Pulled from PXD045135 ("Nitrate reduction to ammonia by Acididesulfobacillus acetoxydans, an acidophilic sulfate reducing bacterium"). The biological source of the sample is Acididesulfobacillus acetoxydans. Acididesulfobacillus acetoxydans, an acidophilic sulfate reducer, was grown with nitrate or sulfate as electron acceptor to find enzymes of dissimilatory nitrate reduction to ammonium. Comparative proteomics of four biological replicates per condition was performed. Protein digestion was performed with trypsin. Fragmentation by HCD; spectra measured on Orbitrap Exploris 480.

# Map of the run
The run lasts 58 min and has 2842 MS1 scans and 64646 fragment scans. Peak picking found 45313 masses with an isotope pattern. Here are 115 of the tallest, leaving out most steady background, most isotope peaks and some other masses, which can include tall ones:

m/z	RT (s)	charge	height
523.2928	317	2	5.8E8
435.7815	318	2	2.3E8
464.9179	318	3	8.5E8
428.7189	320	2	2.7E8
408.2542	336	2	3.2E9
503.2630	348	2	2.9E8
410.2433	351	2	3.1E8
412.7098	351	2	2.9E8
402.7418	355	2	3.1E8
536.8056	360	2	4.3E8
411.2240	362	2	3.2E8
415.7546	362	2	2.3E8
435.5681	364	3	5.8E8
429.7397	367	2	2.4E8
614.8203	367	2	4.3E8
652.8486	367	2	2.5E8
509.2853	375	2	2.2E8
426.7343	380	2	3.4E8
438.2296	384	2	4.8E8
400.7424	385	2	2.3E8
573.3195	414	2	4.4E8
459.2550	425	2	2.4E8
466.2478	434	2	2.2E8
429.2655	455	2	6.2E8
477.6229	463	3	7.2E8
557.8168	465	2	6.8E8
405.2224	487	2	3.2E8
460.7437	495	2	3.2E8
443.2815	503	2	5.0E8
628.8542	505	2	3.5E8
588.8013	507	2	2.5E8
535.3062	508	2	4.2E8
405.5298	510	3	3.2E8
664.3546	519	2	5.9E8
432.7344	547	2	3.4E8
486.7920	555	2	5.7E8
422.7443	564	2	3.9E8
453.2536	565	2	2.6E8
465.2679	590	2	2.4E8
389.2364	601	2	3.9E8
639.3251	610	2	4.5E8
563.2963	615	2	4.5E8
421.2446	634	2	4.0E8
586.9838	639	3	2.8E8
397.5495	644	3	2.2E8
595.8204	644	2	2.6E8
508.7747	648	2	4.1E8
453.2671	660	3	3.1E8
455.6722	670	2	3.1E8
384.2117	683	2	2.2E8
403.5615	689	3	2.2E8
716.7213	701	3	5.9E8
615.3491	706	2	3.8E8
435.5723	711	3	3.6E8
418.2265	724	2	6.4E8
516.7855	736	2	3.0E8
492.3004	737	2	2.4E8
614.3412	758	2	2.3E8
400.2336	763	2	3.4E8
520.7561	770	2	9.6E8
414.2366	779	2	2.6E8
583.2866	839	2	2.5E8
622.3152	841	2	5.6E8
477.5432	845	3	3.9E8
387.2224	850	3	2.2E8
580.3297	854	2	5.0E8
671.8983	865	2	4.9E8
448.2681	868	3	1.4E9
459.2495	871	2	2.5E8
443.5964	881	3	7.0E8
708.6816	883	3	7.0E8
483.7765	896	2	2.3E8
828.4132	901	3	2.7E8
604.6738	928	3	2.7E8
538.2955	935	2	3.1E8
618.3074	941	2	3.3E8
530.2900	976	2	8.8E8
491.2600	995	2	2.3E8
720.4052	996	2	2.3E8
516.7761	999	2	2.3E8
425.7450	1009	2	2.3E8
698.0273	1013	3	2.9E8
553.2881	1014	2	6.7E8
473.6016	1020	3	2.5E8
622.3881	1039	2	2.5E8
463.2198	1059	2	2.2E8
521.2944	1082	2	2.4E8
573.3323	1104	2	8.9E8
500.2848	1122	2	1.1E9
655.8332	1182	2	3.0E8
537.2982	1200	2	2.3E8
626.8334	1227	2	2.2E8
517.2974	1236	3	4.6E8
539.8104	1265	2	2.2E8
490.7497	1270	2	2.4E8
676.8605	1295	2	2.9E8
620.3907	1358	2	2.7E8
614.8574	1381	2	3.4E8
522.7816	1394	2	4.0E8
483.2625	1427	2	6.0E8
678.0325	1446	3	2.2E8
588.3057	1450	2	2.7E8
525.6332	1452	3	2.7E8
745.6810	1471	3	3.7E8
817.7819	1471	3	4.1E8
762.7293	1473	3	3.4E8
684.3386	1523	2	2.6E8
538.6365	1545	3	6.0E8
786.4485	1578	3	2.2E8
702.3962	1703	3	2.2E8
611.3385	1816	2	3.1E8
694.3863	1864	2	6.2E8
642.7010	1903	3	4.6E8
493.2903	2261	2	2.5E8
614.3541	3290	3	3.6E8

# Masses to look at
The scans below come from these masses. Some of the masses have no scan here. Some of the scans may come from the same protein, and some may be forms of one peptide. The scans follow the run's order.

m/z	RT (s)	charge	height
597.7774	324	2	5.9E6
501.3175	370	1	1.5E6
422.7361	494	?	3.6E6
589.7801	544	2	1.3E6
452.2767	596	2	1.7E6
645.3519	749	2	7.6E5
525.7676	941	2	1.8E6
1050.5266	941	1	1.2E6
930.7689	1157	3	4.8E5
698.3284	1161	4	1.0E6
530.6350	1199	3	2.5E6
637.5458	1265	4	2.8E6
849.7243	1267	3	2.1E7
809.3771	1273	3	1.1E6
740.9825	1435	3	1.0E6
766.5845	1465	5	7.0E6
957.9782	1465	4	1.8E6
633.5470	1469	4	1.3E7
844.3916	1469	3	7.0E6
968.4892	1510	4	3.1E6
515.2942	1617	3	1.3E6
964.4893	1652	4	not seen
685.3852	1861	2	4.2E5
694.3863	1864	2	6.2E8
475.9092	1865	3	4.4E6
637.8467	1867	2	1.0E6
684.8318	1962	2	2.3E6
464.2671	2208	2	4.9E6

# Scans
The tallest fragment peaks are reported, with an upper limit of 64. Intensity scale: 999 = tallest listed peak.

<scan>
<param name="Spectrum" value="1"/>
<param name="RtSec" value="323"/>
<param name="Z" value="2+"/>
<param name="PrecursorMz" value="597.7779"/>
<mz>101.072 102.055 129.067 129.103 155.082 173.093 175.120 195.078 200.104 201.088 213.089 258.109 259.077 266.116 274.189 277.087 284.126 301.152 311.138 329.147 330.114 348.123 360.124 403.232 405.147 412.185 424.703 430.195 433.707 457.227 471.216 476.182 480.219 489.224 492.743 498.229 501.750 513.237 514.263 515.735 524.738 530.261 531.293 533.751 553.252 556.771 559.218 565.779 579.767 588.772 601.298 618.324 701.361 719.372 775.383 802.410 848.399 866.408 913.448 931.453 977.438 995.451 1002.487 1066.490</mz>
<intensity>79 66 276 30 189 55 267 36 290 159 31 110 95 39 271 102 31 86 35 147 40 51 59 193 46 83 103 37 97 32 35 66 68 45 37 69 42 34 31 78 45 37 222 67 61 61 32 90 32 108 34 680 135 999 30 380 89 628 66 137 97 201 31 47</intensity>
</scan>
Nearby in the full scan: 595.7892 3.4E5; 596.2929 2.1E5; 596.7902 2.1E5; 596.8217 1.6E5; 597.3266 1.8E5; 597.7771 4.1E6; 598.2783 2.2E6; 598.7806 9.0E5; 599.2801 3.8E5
Assigned peaks: {"101.072": "a2", "102.055": "immonium E", "129.067": "b2", "173.093": "internal AE-CO", "175.120": "y1", "200.104": "b3", "201.088": "internal AE", "258.109": "internal QE", "259.077": "internal EM(+15.99)-H2O", "274.189": "y2", "277.087": "internal EM(+15.99)", "301.152": "y5-NH3^2", "311.138": "b4-H2O", "329.147": "b4", "330.114": "internal AEM(+15.99)-H2O", "348.123": "internal AEM(+15.99)", "403.232": "y3", "405.147": "internal GAEM(+15.99)", "412.185": "b5-CH4SO", "424.703": "y7-H2O^2", "433.707": "y7^2", "476.182": "b5", "489.224": "y8-H2O^2", "498.229": "y8^2", "501.750": "y9-CH4SO^2", "513.237": "b6-CH4SO", "514.263": "y4-NH3", "524.738": "y9-H2O^2", "531.293": "y4", "533.751": "y9^2", "553.252": "y10-H2O^2", "559.218": "b6-H2O", "565.779": "prec-CH4SO^2", "588.772": "prec-H2O^2", "601.298": "y5-NH3", "618.324": "y5", "701.361": "y6-H2O", "719.372": "y6", "802.410": "y7-CH4SO", "848.399": "y7-H2O", "866.408": "y7", "931.453": "y8-CH4SO", "977.438": "y8-H2O", "995.451": "y8", "1002.487": "y9-CH4SO", "1066.490": "y9"}
Interpretation: AGAEM(+15.99)TSQEVR
P(correct): 99%
Next best: none

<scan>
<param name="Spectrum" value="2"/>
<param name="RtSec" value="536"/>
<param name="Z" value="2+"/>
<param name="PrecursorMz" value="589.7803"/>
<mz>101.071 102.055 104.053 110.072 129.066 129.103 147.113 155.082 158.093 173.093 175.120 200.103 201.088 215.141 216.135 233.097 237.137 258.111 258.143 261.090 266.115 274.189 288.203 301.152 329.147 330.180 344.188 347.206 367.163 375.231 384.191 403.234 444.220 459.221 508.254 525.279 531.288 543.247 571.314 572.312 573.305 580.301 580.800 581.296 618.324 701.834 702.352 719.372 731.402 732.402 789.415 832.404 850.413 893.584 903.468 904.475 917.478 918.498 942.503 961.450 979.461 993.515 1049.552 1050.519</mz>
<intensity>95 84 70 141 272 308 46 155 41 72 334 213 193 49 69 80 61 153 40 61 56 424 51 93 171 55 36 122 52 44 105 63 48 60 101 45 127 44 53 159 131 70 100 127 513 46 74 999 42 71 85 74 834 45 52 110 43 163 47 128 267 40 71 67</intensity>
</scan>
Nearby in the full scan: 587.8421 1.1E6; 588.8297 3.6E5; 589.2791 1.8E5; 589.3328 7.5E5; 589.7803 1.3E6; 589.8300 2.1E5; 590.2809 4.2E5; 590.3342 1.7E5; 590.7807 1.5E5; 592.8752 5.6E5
Relative to scan 1, the neutral mass is about 16.00 Da lighter. Shared peaks include scan 1's b3, b4, y1, y2, y3, y4, y5 and y6. Moved by the same mass: that scan's y7 to 850.413, y8 to 979.461.
Assigned peaks: {"101.071": "a2", "102.055": "immonium E", "104.053": "immonium M", "129.066": "b2", "158.093": "y1-NH3", "173.093": "internal AE-CO", "175.120": "y1", "200.103": "b3", "201.088": "internal AE", "233.097": "internal MT", "258.111": "internal QE", "261.090": "internal EM", "274.189": "y2", "301.152": "y5-NH3^2", "329.147": "b4", "403.234": "y3", "531.288": "y4", "618.324": "y5", "702.352": "y6-NH3", "719.372": "y6", "832.404": "y7-H2O", "850.413": "y7", "961.450": "y8-H2O", "979.461": "y8"}
Interpretation: AGAEMTSQEVR
P(correct): 99%
Next best: none

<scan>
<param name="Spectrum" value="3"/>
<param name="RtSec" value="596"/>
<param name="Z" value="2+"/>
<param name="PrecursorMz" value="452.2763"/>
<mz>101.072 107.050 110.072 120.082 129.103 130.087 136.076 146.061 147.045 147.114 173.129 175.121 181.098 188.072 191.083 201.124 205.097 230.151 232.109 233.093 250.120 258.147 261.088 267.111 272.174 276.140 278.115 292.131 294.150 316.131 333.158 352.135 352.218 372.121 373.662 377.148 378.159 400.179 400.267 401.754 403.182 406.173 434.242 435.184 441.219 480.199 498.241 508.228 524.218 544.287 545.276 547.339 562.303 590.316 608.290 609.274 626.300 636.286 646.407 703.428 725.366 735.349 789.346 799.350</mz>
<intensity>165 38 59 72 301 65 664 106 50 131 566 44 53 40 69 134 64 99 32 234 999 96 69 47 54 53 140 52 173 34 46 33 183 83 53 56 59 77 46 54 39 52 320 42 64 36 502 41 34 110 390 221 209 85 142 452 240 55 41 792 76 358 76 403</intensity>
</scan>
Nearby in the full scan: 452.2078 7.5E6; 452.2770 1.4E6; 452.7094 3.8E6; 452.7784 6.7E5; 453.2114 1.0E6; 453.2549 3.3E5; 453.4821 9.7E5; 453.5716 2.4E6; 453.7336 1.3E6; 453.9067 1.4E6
Assigned peaks: {"120.082": "immonium F", "173.129": "a2", "175.121": "y1", "201.124": "b2", "230.151": "a3", "258.147": "b3", "272.174": "y2", "352.218": "y6^2", "400.267": "y3", "401.754": "y7^2", "547.339": "y4", "646.407": "y5", "703.428": "y6"}
Interpretation: TVGVFKPR
P(correct): 99%
Next best: none

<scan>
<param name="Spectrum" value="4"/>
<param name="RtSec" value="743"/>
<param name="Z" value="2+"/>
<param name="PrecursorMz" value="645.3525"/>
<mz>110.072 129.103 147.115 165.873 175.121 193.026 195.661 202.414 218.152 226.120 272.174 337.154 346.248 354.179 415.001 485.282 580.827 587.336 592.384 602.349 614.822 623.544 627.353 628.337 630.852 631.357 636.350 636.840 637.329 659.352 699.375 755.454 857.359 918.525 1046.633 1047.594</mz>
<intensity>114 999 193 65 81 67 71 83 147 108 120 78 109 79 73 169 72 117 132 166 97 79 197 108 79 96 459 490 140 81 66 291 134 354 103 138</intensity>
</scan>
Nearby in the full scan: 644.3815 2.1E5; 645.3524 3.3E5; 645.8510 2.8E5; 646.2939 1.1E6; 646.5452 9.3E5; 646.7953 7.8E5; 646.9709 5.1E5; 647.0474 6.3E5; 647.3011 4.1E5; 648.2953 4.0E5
Assigned peaks: {"129.103": "y1-H2O", "147.115": "y1", "218.152": "y2", "346.248": "y3", "354.179": "b3-H2O", "580.827": "y9^2", "592.384": "y5", "636.350": "prec-H2O^2", "636.840": "prec-NH3^2", "755.454": "y6", "918.525": "y7", "1046.633": "y8"}
Interpretation: ENKYYVFKAK
P(correct): 99%
Next best: none

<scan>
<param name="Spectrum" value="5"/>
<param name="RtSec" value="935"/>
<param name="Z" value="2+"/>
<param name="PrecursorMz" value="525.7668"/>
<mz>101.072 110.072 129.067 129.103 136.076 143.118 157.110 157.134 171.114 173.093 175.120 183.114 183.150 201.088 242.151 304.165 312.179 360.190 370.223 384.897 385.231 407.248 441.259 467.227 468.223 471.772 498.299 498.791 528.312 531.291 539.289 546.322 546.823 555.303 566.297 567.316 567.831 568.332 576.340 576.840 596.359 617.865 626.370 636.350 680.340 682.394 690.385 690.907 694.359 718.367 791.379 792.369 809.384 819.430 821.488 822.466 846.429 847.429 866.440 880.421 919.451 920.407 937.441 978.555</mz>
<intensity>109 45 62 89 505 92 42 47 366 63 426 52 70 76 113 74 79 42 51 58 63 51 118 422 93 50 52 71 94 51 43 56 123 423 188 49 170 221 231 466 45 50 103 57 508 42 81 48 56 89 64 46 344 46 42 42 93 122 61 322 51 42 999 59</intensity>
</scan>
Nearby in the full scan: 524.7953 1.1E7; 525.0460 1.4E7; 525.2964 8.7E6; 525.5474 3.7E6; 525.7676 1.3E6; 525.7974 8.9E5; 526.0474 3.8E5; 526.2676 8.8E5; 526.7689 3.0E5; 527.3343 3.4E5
Assigned peaks: {"101.072": "internal GA-CO", "129.067": "internal GA", "136.076": "immonium Y", "143.118": "a2", "157.110": "y1-H2O", "171.114": "b2", "173.093": "internal AE-CO", "175.120": "y1", "201.088": "internal AE", "242.151": "b3", "304.165": "y2", "467.227": "y3", "566.297": "y4", "680.340": "y5", "791.379": "y6-H2O", "809.384": "y6", "880.421": "y7", "920.407": "y8-NH3", "937.441": "y8"}
Interpretation: LGAENVYER
P(correct): 99%
Next best: none

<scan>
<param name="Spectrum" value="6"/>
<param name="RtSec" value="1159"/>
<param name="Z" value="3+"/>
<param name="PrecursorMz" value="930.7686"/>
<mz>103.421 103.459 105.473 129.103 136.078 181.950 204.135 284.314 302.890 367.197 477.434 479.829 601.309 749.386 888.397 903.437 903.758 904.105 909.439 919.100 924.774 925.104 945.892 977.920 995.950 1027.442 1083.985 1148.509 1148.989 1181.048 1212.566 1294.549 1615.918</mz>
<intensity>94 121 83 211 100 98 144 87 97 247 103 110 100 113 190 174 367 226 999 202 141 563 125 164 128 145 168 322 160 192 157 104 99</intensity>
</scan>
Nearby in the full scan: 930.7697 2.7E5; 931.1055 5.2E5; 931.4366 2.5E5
Assigned peaks: {"129.103": "y1-H2O", "136.078": "immonium Y", "204.135": "y2", "367.197": "y3", "601.309": "b6", "909.439": "prec-CH4SO^3", "924.774": "prec-H2O^3", "925.104": "prec-NH3^3", "977.920": "b17^2", "1027.442": "b18^2", "1083.985": "b19^2", "1148.509": "b20^2", "1212.566": "b21^2"}
Interpretation: SRATNAFGENYM(+15.99)ETHNDVLEKYGK
P(correct): 90%
Next best: none

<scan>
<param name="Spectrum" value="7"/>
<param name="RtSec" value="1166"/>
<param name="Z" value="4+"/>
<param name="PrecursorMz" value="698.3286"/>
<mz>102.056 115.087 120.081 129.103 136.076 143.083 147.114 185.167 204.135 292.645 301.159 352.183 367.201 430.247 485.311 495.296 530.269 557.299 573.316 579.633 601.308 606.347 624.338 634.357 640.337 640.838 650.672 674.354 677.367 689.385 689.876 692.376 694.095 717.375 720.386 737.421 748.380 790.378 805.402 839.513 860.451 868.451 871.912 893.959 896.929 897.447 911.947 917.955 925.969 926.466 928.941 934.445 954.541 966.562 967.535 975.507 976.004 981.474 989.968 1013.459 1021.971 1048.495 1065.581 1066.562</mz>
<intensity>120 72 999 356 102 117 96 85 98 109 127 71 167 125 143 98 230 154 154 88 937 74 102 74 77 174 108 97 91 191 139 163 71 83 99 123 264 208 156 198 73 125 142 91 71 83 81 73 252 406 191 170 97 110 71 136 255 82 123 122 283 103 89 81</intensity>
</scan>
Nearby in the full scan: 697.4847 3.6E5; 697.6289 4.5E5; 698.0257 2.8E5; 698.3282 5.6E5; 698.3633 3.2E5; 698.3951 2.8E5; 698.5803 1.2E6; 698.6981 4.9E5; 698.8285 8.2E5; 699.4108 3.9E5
Same neutral mass as scan 6, in a different charge state and at about the same time. The peaks in common include scan 6's b6, y2 and y3.
Assigned peaks: {"102.056": "immonium E", "120.081": "immonium F", "129.103": "y1-H2O", "136.076": "immonium Y", "147.114": "y1", "204.135": "y2", "292.645": "b6-NH3^2", "301.159": "b6^2", "367.201": "y3", "495.296": "y4", "530.269": "b5", "573.316": "a6", "601.308": "b6", "624.338": "y5", "720.386": "a7", "737.421": "y6", "748.380": "b7", "790.378": "y13^2", "805.402": "b8", "871.912": "y14^2", "896.929": "y15-CH4SO^2", "928.941": "y15^2", "934.445": "b9", "989.968": "y17-CH4SO^2", "1013.459": "y17-NH3^2", "1021.971": "y17^2", "1048.495": "b10", "1065.581": "y9"}
Interpretation: SRATNAFGENYM(+15.99)ETHNDVLEKYGK
P(correct): 99%
Next best: none

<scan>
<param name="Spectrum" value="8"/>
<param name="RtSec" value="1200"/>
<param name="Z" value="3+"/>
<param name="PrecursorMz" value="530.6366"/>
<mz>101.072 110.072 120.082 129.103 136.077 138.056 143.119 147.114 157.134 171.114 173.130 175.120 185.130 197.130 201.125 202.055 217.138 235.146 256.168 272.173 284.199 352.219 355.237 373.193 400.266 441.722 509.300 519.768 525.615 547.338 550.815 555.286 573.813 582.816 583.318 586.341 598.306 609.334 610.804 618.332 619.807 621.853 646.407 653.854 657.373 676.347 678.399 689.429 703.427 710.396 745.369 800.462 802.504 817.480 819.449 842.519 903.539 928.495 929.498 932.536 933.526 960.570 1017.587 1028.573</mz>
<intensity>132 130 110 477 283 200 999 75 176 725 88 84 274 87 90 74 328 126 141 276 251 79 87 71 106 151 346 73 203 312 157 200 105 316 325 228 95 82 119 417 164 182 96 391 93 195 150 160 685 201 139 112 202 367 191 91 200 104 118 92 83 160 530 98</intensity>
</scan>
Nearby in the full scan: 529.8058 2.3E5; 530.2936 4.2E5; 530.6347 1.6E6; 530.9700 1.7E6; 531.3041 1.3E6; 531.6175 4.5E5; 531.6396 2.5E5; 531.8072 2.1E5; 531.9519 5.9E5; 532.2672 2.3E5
Relative to scan 3, the neutral mass is about 686.35 Da heavier. The peaks in common include that scan's y1, y2, y3, y4, y5, y6 and y6^2.
Assigned peaks: {"120.082": "immonium F", "143.119": "a2", "157.134": "internal LA-CO", "171.114": "b2", "173.130": "internal TV-CO", "175.120": "y1", "185.130": "internal LA", "201.125": "internal TV", "256.168": "internal LAA", "272.173": "y2", "284.199": "b3", "352.219": "y6^2", "355.237": "b4", "400.266": "y3", "509.300": "y10^2", "547.338": "y4", "550.815": "y11-CH4SO^2", "573.813": "y11-H2O^2", "582.816": "y11^2", "583.318": "y11^2 isotope", "609.334": "y12-H2O^2", "618.332": "y12^2", "621.853": "y13-CH4SO^2", "646.407": "y5", "653.854": "y13^2", "678.399": "y14-CH4SO^2", "703.427": "y6", "710.396": "y14^2", "802.504": "y7", "903.539": "y8", "960.570": "y9", "1017.587": "y10"}
Interpretation: AVLAAM(+15.99)GGTVGVFKPR
P(correct): 99%
Next best: none

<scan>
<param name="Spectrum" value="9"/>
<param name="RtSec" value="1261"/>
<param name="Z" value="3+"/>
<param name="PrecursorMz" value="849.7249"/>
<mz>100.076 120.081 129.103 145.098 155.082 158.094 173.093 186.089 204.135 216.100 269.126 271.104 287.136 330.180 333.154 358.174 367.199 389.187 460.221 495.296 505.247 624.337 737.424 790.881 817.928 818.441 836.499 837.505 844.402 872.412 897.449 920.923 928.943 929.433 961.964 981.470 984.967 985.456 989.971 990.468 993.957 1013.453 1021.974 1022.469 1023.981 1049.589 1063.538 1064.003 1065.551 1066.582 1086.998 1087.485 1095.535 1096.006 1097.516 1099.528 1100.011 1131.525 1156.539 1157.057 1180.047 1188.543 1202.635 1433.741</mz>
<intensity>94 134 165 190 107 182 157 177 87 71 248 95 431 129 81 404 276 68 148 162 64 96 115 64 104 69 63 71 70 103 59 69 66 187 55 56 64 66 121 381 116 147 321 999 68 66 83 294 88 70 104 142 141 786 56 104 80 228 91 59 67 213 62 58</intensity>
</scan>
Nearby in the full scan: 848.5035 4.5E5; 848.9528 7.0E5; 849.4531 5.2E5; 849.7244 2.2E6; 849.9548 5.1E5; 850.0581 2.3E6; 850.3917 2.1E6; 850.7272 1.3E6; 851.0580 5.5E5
Against scan 6, the neutral mass is about 243.13 Da lighter. Shared peaks include that scan's y2 and y3. Shifted by that mass: scan 6's b6 to 358.174 (b4 here).
Assigned peaks: {"120.081": "immonium F", "129.103": "y1-H2O", "145.098": "a2", "155.082": "b2-H2O", "173.093": "b2", "204.135": "y2", "269.126": "b3-H2O", "287.136": "b3", "330.180": "a4", "358.174": "b4", "367.199": "y3", "495.296": "y4", "505.247": "b5", "624.337": "y5", "737.424": "y6", "836.499": "y7", "928.943": "y15^2", "989.971": "y17-CH4SO^2", "1013.453": "y17-NH3^2", "1021.974": "y17^2", "1065.551": "y9", "1086.998": "y18-NH3^2", "1202.635": "y10"}
Interpretation: ATNAFGENYM(+15.99)ETHNDVLEKYGK
P(correct): 99%
Next best: none

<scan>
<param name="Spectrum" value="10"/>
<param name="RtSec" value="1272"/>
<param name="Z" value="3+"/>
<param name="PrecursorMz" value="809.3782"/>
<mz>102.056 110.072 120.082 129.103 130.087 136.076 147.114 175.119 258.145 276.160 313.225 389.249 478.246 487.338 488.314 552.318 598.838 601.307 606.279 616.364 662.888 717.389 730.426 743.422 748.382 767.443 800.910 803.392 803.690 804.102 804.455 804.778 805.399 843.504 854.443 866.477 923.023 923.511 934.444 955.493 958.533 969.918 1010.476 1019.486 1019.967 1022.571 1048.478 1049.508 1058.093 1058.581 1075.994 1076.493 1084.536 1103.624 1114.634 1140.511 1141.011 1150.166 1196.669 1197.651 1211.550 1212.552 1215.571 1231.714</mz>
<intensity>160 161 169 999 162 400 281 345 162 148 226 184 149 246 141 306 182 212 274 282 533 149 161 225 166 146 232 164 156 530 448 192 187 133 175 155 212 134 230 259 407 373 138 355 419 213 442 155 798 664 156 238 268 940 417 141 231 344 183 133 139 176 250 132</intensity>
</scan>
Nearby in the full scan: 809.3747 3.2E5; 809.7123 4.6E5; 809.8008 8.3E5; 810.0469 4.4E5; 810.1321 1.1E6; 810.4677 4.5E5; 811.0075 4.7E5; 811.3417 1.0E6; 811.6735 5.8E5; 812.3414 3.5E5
Compared with scan 7, the neutral mass is about 364.17 Da lighter. The peaks in common include scan 7's b6, b7, b8, b9, b10 and y1.
Assigned peaks: {"102.056": "immonium E", "110.072": "immonium H", "120.082": "immonium F", "129.103": "y1-H2O", "130.087": "y1-NH3", "136.076": "immonium Y", "147.114": "y1", "258.145": "y2-H2O", "276.160": "y2", "389.249": "y3", "478.246": "y8^2", "488.314": "y4", "601.307": "b6", "606.279": "b11^2", "717.389": "y6", "748.382": "b7", "803.690": "prec-NH3^3", "805.399": "b8", "854.443": "y7", "934.444": "b9", "955.493": "y8", "969.918": "b17^2", "1048.478": "b10", "1075.994": "b19^2", "1076.493": "b19^2 isotope", "1084.536": "y9", "1140.511": "b20^2", "1141.011": "b20^2 isotope", "1211.550": "b11", "1212.552": "b11 isotope", "1215.571": "y10"}
Interpretation: SRATNAFGENYMETHNDVLEK
P(correct): 99%
Next best: none
Likely also present: KAIAQAIEQKDKPYLQDLAKR, 3+, precursor 809.80. Ions: y1 175.119, b3 313.225, y4 487.338, y6 730.426, y9 1103.624, b11 1196.669

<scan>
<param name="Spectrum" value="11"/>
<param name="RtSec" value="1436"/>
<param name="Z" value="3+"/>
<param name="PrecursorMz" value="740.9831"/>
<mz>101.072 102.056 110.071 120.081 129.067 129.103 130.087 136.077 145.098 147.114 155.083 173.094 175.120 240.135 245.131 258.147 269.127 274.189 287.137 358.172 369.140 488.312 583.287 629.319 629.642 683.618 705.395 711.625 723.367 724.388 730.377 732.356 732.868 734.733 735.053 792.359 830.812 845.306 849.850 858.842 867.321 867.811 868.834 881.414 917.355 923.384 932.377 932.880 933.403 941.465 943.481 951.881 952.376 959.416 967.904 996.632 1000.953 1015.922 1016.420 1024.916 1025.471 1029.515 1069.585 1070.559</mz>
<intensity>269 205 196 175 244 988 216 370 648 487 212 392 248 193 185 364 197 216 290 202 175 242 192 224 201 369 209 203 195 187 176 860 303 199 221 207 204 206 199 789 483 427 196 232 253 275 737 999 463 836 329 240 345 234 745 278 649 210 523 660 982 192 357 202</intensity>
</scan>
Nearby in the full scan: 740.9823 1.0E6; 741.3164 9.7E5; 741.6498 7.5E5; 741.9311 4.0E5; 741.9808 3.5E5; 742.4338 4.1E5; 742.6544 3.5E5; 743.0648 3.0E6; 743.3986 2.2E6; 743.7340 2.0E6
Assigned peaks: {"102.056": "immonium E", "110.071": "immonium H", "120.081": "immonium F", "129.103": "y1-H2O", "130.087": "y1-NH3", "136.077": "immonium Y", "145.098": "a2", "147.114": "y1", "155.083": "b2-H2O", "173.094": "b2", "258.147": "y2-H2O", "269.127": "b3-H2O", "287.137": "b3", "358.172": "b4", "488.312": "y4", "683.618": "y17^3", "849.850": "y14-H2O^2", "858.842": "y14^2", "867.321": "b15^2", "923.384": "y15-H2O^2", "932.377": "y15^2", "932.880": "y15^2 isotope", "967.904": "y16^2", "1015.922": "y17-H2O^2", "1016.420": "y17-NH3^2", "1024.916": "y17^2"}
Interpretation: ATNAFGENYMETHNDVLEK plus a calcium ion in place of two protons (+37.947 Da), site not determined
P(correct): 40%
Next best: none

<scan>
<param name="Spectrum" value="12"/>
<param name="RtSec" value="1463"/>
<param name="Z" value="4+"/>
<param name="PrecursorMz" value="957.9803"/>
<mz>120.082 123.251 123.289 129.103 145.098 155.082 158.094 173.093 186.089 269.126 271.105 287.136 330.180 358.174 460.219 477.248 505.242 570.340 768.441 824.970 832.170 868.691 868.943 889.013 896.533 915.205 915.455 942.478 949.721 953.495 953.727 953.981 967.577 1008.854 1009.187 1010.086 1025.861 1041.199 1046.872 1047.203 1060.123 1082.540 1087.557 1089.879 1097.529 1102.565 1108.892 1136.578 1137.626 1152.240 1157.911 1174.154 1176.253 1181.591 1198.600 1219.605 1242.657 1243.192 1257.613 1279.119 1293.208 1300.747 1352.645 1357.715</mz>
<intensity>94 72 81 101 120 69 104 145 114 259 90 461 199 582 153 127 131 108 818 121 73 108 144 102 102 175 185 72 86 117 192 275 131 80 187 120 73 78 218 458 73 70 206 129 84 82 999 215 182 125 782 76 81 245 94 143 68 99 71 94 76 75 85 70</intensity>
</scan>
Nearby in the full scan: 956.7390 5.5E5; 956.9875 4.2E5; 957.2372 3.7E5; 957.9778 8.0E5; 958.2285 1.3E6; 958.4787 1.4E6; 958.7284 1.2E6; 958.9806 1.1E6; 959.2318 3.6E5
Compared with scan 9, this peptide measures about 1281.74 Da heavier. The peaks in common include that scan's b2, b3, b4 and b5.
Assigned peaks: {"120.082": "immonium F", "145.098": "a2", "155.082": "b2-H2O", "158.094": "y1-NH3", "173.093": "b2", "186.089": "internal NA", "269.126": "b3-H2O", "287.136": "b3", "330.180": "a4", "358.174": "b4", "477.248": "a5", "505.242": "b5", "570.340": "y5", "768.441": "y7", "824.970": "y15^2", "889.013": "y16^2", "896.533": "y8", "953.727": "prec-NH3^4", "953.981": "prec-NH3^4 isotope", "967.577": "y9", "1008.854": "y26^3", "1009.187": "y26^3 isotope", "1010.086": "y18^2", "1046.872": "y27^3", "1047.203": "y27^3 isotope", "1089.879": "y28^3", "1108.892": "y29^3", "1157.911": "y30^3", "1174.154": "y21^2", "1181.591": "y31^3", "1219.605": "y32^3", "1293.208": "y23^2", "1300.747": "y12", "1357.715": "y24^2"}
Interpretation: ATNAFGENYM(+15.99)ETHNDVLEKYGKYGLAKPTPANLR
P(correct): 99%
Next best: none

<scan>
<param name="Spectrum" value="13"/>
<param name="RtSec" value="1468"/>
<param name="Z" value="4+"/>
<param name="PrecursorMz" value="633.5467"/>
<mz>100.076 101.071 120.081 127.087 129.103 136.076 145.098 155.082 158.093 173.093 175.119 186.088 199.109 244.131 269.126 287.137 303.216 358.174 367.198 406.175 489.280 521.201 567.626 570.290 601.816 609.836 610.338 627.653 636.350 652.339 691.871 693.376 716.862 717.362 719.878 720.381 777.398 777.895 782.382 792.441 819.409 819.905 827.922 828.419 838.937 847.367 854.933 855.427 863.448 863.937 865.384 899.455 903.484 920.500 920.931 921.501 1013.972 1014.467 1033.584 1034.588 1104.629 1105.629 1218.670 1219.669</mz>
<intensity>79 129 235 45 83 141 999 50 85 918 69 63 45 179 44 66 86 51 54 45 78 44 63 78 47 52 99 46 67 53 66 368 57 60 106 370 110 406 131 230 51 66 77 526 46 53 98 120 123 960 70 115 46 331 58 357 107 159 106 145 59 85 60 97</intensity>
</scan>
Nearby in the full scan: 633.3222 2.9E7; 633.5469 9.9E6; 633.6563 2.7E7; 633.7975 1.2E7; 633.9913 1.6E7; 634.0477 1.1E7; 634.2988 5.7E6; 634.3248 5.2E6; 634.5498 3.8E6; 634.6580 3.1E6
Against scan 9, this peptide measures about 16.00 Da lighter. Recurring here: that scan's b2, b3, b4 and y3. Shifted by that mass, divided by the ion's charge: scan 9's y15^2 to 920.931, y17^2 to 1013.972.
Assigned peaks: {"120.081": "immonium F", "129.103": "y1-H2O", "136.076": "immonium Y", "145.098": "a2", "155.082": "b2-H2O", "173.093": "b2", "269.126": "b3-H2O", "287.137": "b3", "358.174": "b4", "367.198": "y3", "601.816": "y10^2", "652.339": "y11^2", "716.862": "y12^2", "717.362": "y12^2 isotope", "782.382": "y13^2", "920.931": "y15^2", "1013.972": "y17^2", "1014.467": "y17^2 isotope"}
Interpretation: ATNAFGENYMETHNDVLEKYGK
P(correct): 90%
Next best: none
Likely also present: TAATDGYNAIQVGFGEKR, 3+, precursor 633.32. Ions: y1 175.119, b3 244.131, y2 303.216, y4 489.280, y5 636.350, y6 693.376, y7 792.441, y8 920.500, y9 1033.584, y10 1104.629, y11 1218.670

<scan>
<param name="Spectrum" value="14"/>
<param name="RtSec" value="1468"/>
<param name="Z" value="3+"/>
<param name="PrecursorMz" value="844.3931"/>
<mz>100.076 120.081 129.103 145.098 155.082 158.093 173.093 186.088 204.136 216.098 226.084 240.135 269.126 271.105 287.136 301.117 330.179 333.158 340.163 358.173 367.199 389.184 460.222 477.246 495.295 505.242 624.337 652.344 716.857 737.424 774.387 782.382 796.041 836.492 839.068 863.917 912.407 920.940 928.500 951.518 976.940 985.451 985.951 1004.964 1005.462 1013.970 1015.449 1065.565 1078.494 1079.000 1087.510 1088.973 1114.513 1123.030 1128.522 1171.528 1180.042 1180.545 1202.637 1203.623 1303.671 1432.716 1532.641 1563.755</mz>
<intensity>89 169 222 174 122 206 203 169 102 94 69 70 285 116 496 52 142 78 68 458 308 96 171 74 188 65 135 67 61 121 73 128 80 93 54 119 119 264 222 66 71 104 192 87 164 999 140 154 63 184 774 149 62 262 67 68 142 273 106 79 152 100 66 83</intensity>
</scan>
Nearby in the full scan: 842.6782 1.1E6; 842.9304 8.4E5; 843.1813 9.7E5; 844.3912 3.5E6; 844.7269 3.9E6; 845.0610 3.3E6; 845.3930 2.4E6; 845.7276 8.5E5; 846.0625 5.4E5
Same neutral mass as scan 13, at another charge and at about the same time. Recurring here: that scan's b3, b4, y3, y11^2, y12^2, y13^2, y15^2 and y17^2.
Assigned peaks: {"120.081": "immonium F", "129.103": "y1-H2O", "145.098": "a2", "155.082": "b2-H2O", "158.093": "internal NA-CO", "173.093": "b2", "186.088": "internal NA", "204.136": "y2", "216.098": "internal TN", "269.126": "b3-H2O", "287.136": "b3", "301.117": "internal GEN", "330.179": "a4", "333.158": "internal NAF", "340.163": "b4-H2O", "358.173": "b4", "367.199": "y3", "477.246": "a5", "495.295": "y4", "505.242": "b5", "624.337": "y5", "652.344": "y11^2", "716.857": "y12^2", "737.424": "y6", "782.382": "y13^2", "836.492": "y7", "863.917": "y14^2", "920.940": "y15^2", "951.518": "y8", "976.940": "y16-NH3^2", "985.451": "y16^2", "985.951": "y16^2 isotope", "1004.964": "y17-H2O^2", "1005.462": "y17-NH3^2", "1013.970": "y17^2", "1065.565": "y9", "1078.494": "y18-H2O^2", "1079.000": "y18-NH3^2", "1087.510": "y18^2", "1114.513": "y19-NH3^2", "1123.030": "y19^2", "1171.528": "y20-NH3^2", "1180.042": "y20^2", "1180.545": "y20^2 isotope", "1303.671": "y11", "1432.716": "y12", "1563.755": "y13"}
Interpretation: ATNAFGENYMETHNDVLEKYGK
P(correct): 99%
Next best: none

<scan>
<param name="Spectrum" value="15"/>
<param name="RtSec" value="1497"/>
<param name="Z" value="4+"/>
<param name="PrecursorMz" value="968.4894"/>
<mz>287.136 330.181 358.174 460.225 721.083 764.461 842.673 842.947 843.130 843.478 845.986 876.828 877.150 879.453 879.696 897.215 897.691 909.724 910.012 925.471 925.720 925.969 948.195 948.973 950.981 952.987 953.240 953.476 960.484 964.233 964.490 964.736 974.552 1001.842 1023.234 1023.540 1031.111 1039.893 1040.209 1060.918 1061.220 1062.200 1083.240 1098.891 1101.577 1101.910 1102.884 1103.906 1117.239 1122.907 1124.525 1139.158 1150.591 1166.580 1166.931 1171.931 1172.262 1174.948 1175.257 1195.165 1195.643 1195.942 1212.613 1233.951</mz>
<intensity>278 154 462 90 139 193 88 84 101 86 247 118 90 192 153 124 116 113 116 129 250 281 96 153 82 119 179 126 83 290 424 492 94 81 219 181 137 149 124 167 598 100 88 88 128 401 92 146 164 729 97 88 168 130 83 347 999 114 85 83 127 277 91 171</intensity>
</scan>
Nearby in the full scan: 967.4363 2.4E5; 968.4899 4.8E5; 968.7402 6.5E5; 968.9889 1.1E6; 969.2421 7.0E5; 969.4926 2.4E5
Assigned peaks: none made
Interpretation: unassigned

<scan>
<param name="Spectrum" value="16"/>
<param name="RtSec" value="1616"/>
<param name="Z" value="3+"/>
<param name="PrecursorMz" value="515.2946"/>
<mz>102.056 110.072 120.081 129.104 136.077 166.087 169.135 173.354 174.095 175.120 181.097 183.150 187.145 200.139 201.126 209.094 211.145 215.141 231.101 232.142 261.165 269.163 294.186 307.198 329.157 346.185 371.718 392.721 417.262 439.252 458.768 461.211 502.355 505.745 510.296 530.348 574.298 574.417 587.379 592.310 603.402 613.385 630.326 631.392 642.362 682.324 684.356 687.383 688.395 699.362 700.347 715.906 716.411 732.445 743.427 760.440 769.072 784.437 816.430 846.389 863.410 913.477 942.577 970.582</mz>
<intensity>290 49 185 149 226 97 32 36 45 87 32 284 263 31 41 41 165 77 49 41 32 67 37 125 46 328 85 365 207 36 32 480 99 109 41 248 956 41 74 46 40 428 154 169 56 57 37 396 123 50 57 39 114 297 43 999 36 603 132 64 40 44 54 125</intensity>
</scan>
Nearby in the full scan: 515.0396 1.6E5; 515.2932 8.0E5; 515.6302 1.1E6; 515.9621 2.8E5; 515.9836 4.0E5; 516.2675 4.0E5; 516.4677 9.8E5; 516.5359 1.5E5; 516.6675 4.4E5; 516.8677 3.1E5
Assigned peaks: {"102.056": "immonium E", "120.081": "immonium F", "175.120": "y1", "183.150": "internal PL-CO", "187.145": "internal IT-CO", "211.145": "internal PL", "215.141": "internal IT", "231.101": "internal TE", "232.142": "y2", "307.198": "b5-H2O^2", "329.157": "y3-NH3", "346.185": "y3", "371.718": "b6-H2O^2", "392.721": "y7^2", "417.262": "b3", "461.211": "y4", "502.355": "a4", "530.348": "b4", "574.298": "y5", "603.402": "a5", "613.385": "b5-H2O", "631.392": "b5", "687.383": "y6", "732.445": "a6", "760.440": "b6", "784.437": "y7", "913.477": "y8", "942.577": "a8", "970.582": "b8"}
Interpretation: RIFITEPLLDNGR
P(correct): 99%
Next best: none

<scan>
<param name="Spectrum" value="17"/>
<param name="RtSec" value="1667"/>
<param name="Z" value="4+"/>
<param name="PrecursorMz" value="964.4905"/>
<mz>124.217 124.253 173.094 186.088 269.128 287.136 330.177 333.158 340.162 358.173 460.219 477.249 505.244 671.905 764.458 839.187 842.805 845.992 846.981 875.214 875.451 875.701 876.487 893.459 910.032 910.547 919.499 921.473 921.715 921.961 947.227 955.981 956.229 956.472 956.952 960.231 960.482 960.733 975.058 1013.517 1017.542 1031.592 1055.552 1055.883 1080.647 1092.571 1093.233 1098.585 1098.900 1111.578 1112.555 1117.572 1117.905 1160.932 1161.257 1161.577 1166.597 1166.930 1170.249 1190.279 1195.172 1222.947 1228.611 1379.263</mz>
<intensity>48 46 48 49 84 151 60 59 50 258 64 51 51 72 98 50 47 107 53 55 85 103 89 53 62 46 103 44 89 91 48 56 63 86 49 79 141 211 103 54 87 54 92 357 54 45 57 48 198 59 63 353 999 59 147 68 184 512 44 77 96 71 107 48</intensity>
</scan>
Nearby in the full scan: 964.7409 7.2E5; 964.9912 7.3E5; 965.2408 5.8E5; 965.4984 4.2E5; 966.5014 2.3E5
Assigned peaks: none made
Interpretation: no reliable match

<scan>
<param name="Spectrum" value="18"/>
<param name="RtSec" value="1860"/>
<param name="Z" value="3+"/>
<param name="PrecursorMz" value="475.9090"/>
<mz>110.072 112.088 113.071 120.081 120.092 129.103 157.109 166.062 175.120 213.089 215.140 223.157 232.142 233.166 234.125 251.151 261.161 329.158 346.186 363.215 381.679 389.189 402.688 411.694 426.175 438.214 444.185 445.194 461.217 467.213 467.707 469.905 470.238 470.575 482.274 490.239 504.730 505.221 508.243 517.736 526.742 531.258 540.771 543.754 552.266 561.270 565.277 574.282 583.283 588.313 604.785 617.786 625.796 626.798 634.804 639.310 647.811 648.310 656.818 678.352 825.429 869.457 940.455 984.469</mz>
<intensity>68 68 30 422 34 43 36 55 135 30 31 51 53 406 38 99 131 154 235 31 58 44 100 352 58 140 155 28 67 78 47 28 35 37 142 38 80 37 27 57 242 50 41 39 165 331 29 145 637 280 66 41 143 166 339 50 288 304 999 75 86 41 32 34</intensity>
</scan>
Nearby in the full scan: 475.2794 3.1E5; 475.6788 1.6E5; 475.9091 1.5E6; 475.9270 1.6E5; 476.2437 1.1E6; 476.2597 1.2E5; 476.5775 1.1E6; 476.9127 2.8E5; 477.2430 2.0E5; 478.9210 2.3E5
Against scan 16, this peptide measures about 118.16 Da lighter. Shared peaks include that scan's y1, y2 and y3.
Assigned peaks: {"112.088": "immonium R-NH3", "120.081": "immonium F", "157.109": "y1-H2O", "175.120": "y1", "215.140": "internal IT", "232.142": "y2", "233.166": "a2", "261.161": "b2", "329.158": "y3-NH3", "346.186": "y3", "389.189": "y10^3", "402.688": "y7-H2O^2", "411.694": "y7^2", "438.214": "y11^3", "467.213": "y8-H2O^2", "467.707": "y8-NH3^2", "469.905": "prec-H2O^3", "470.238": "prec-NH3^3", "470.575": "prec-NH3^3 isotope", "517.736": "y9-H2O^2", "526.742": "y9^2", "574.282": "y10-H2O^2", "583.283": "y10^2", "647.811": "y11-H2O^2", "648.310": "y11-NH3^2", "656.818": "y11^2"}
Interpretation: IFITEPLLDNGR plus a calcium ion in place of two protons (+37.947 Da), site not determined
P(correct): 90%
Next best: none

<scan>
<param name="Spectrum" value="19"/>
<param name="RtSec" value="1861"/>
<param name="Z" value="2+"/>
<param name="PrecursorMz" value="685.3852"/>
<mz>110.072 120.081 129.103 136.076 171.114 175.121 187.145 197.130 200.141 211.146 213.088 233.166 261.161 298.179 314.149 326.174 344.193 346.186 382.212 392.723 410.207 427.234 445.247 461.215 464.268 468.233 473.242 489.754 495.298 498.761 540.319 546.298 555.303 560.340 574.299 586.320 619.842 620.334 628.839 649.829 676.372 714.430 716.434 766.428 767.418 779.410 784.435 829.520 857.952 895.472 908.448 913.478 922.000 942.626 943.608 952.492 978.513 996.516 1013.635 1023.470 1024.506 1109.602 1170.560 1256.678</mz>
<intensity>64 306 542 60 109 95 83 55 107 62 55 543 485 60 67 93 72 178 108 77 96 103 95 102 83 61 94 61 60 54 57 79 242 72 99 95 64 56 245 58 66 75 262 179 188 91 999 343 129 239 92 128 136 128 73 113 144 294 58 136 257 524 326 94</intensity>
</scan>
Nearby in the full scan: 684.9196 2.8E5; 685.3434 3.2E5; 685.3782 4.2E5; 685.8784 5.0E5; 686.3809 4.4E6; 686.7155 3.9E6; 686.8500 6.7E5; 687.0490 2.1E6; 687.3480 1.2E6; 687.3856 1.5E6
Against scan 18, this peptide measures about 55.95 Da lighter. Recurring here: that scan's b2, y1 and y3. Shifted by that mass, divided by the ion's charge: scan 18's y9^2 to 498.761, y10^2 to 555.303, y11^2 to 628.839.
Assigned peaks: {"120.081": "immonium F", "175.121": "y1", "197.130": "internal IT(-18.01)", "211.146": "internal PL", "213.088": "internal T(-18.01)E", "233.166": "a2", "261.161": "b2", "326.174": "internal IT(-18.01)E", "344.193": "y6^2", "346.186": "y3", "392.723": "y7^2", "461.215": "y4", "473.242": "internal FIT(-18.01)E", "489.754": "y9-H2O^2", "498.761": "y9^2", "546.298": "y10-H2O^2", "555.303": "y10^2", "574.299": "y5", "586.320": "b5", "619.842": "y11-H2O^2", "620.334": "y11-NH3^2", "628.839": "y11^2", "676.372": "prec-H2O^2", "766.428": "y7-H2O", "767.418": "y7-NH3", "784.435": "y7", "895.472": "y8-H2O", "913.478": "y8", "978.513": "y9-H2O", "996.516": "y9", "1109.602": "y10", "1256.678": "y11"}
Interpretation: IFIT(-18.01)EPLLDNGR
P(correct): 85%
Next best: none

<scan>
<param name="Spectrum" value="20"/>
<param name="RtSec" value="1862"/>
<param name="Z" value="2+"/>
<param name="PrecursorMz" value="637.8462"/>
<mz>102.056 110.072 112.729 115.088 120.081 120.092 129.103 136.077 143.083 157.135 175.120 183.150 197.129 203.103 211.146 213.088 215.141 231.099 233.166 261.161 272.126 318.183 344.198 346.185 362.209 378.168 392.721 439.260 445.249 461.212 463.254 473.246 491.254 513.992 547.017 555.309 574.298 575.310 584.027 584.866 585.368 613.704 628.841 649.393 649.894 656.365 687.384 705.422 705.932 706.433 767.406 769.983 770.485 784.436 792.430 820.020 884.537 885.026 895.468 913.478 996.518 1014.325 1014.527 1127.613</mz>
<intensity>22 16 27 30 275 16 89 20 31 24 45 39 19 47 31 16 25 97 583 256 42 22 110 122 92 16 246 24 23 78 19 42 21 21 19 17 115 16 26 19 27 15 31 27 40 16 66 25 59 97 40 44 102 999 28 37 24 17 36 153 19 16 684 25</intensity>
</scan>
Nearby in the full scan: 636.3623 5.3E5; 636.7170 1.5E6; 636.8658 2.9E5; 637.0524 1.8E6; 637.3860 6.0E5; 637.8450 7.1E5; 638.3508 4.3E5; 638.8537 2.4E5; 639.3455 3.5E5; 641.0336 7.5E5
Compared with scan 16, this peptide measures about 269.18 Da lighter. Recurring here: scan 16's y1, y3, y4, y5, y6, y7, y7^2 and y8. Moved by the same mass: that scan's b4 to 261.161 (b2 here), b5 to 362.209 (b3 here), b6 to 491.254 (b4 here).
Assigned peaks: {"102.056": "immonium E", "120.081": "immonium F", "175.120": "y1", "183.150": "internal PL-CO", "197.129": "internal IT-H2O", "203.103": "internal TE-CO", "211.146": "internal PL", "213.088": "internal TE-H2O", "215.141": "internal IT", "231.099": "internal TE", "233.166": "a2", "261.161": "b2", "344.198": "y6^2", "346.185": "y3", "362.209": "b3", "392.721": "y7^2", "439.260": "internal PLLD", "461.212": "y4", "473.246": "b4-H2O", "491.254": "b4", "555.309": "y10-H2O^2", "574.298": "y5", "628.841": "prec-H2O^2", "687.384": "y6", "767.406": "y7-NH3", "784.436": "y7", "895.468": "y8-H2O", "913.478": "y8", "996.518": "y9-H2O", "1014.527": "y9", "1127.613": "y10"}
Interpretation: FITEPLLDNGR
P(correct): 99%
Next best: none

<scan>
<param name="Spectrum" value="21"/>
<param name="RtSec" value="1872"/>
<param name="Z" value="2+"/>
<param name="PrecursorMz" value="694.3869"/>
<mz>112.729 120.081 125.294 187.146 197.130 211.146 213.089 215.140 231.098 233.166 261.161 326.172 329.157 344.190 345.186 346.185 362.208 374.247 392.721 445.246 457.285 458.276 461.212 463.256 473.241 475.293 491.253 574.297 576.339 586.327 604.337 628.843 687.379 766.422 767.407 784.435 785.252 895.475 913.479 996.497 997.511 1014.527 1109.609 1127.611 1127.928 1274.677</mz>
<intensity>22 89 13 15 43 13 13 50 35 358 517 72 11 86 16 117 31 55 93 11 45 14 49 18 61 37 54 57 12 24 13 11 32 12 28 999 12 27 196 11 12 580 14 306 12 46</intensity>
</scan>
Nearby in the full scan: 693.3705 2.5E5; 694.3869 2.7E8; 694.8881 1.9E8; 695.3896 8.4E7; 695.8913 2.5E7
Compared with scan 19, the neutral mass is about 18.00 Da heavier. Shared peaks include that scan's b2, y3, y4, y5, y7, y7^2 and y8. Moved by the same mass: that scan's b5 to 604.337, y9 to 1014.527, y10 to 1127.611, y11 to 1274.677.
Assigned peaks: {"120.081": "immonium F", "187.146": "internal IT-CO", "197.130": "internal IT-H2O", "211.146": "internal PL", "213.089": "internal TE-H2O", "215.140": "internal IT", "231.098": "internal TE", "233.166": "a2", "261.161": "b2", "329.157": "y3-NH3", "346.185": "y3", "362.208": "internal FIT", "374.247": "b3", "392.721": "y7^2", "457.285": "b4-H2O", "461.212": "y4", "475.293": "b4", "491.253": "internal FITE", "574.297": "y5", "576.339": "a5", "586.327": "b5-H2O", "604.337": "b5", "628.843": "y11-H2O^2", "687.379": "y6", "766.422": "y7-H2O", "767.407": "y7-NH3", "784.435": "y7", "895.475": "y8-H2O", "913.479": "y8", "1014.527": "y9", "1109.609": "y10-H2O", "1127.611": "y10", "1274.677": "y11"}
Interpretation: IFITEPLLDNGR
P(correct): 99%
Next best: none

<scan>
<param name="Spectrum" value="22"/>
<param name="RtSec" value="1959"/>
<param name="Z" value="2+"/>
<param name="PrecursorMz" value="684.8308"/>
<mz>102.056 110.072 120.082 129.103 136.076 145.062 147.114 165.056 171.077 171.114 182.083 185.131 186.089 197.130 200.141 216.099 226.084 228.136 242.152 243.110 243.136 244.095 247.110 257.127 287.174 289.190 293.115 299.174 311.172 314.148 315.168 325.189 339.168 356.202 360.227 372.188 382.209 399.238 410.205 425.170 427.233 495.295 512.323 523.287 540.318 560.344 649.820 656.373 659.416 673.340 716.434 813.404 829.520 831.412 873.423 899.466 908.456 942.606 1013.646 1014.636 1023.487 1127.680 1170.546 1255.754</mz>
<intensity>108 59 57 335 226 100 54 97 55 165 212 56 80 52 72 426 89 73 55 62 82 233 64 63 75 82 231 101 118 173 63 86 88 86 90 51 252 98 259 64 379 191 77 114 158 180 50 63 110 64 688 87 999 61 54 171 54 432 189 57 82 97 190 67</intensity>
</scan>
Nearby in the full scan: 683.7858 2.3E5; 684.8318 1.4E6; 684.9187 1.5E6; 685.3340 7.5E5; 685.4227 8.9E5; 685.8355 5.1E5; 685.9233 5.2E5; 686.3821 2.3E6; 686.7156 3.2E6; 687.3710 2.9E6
Assigned peaks: {"102.056": "immonium E", "136.076": "immonium Y", "145.062": "b2", "182.083": "y1", "216.099": "b3", "287.174": "a4", "293.115": "y2-H2O", "315.168": "b4", "372.188": "b5", "425.170": "y3", "673.340": "b8", "813.404": "b10-H2O", "831.412": "b10", "1170.546": "b13-NH3"}
Interpretation: SGAVGMGLSAINEY
P(correct): 99%
Next best: none

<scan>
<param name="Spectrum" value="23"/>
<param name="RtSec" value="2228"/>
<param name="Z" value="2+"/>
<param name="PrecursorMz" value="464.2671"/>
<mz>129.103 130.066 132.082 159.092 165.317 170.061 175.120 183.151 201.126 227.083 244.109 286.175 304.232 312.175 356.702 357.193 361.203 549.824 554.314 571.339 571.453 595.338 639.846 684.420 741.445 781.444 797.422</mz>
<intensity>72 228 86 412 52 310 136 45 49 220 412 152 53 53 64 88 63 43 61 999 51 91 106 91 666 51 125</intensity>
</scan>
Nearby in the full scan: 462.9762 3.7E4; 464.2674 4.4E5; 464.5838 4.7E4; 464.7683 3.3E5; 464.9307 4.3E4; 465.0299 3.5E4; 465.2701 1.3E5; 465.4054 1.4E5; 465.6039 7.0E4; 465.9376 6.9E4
Assigned peaks: {"159.092": "immonium W", "175.120": "y1", "244.109": "b2", "286.175": "y4^2", "357.193": "b3", "361.203": "y2", "554.314": "y4-NH3", "571.339": "y4", "684.420": "y5", "741.445": "y6"}
Interpretation: WGLPIWR
P(correct): 99%
Next best: none

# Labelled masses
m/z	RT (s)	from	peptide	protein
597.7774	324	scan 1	AGAEM(+15.99)TSQEVR	Adenylyl-sulfate reductase (A0A8S0XAH9)
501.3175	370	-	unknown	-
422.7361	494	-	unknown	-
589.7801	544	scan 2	AGAEMTSQEVR	Adenylyl-sulfate reductase (A0A8S0XAH9)
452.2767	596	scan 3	TVGVFKPR	Adenylyl-sulfate reductase (A0A8S0XAH9)
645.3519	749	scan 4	ENKYYVFKAK	Adenylyl-sulfate reductase (A0A8S0XAH9)
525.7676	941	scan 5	LGAENVYER	Adenylyl-sulfate reductase (A0A8S0XAH9)
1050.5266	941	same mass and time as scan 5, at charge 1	LGAENVYER	Adenylyl-sulfate reductase (A0A8S0XAH9)
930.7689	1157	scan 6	SRATNAFGENYM(+15.99)ETHNDVLEKYGK	Adenylyl-sulfate reductase (A0A8S0XAH9)
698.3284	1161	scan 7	SRATNAFGENYM(+15.99)ETHNDVLEKYGK	Adenylyl-sulfate reductase (A0A8S0XAH9)
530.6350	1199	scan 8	AVLAAM(+15.99)GGTVGVFKPR	Adenylyl-sulfate reductase (A0A8S0XAH9)
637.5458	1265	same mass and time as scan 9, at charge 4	ATNAFGENYM(+15.99)ETHNDVLEKYGK	Adenylyl-sulfate reductase (A0A8S0XAH9)
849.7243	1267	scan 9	ATNAFGENYM(+15.99)ETHNDVLEKYGK	Adenylyl-sulfate reductase (A0A8S0XAH9)
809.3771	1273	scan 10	SRATNAFGENYMETHNDVLEK	Adenylyl-sulfate reductase (A0A8S0XAH9)
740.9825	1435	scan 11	ATNAFGENYMETHNDVLEK with a calcium ion in place of two protons (+37.947 Da); the site is not settled (only a guess)	Adenylyl-sulfate reductase (A0A8S0XAH9), if the peptide is right
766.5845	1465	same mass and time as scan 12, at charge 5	ATNAFGENYM(+15.99)ETHNDVLEKYGKYGLAKPTPANLR	Adenylyl-sulfate reductase (A0A8S0XAH9)
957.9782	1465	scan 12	ATNAFGENYM(+15.99)ETHNDVLEKYGKYGLAKPTPANLR	Adenylyl-sulfate reductase (A0A8S0XAH9)
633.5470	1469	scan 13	ATNAFGENYMETHNDVLEKYGK	Adenylyl-sulfate reductase (A0A8S0XAH9)
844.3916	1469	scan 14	ATNAFGENYMETHNDVLEKYGK	Adenylyl-sulfate reductase (A0A8S0XAH9)
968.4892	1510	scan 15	unknown	-
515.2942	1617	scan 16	RIFITEPLLDNGR	Adenylyl-sulfate reductase (A0A8S0XAH9)
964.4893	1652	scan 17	unknown	-
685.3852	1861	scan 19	IFIT(-18.01)EPLLDNGR	Adenylyl-sulfate reductase (A0A8S0XAH9)
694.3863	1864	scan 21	IFITEPLLDNGR	Adenylyl-sulfate reductase (A0A8S0XAH9)
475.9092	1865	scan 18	IFITEPLLDNGR with a calcium ion in place of two protons (+37.947 Da); the site is not settled	Adenylyl-sulfate reductase (A0A8S0XAH9)
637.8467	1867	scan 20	FITEPLLDNGR	Adenylyl-sulfate reductase (A0A8S0XAH9)
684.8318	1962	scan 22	SGAVGMGLSAINEY	Adenylyl-sulfate reductase (A0A8S0XAH9)
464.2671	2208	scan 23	WGLPIWR	Adenylyl-sulfate reductase (A0A8S0XAH9)

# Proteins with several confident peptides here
- Scans 1, 2, 3, 4, 5, 6, 7, 8, 9, 10, 12, 13, 14, 16, 18, 19, 20, 21, 22 and 23: 14 peptides of Adenylyl-sulfate reductase (DEACI_0465, A0A8S0XAH9). These scans cover residues 52-65, 112-118, 151-171, 182-207, 233-243 and 265-300 of its 629 residues. Scan 11 may belong here too.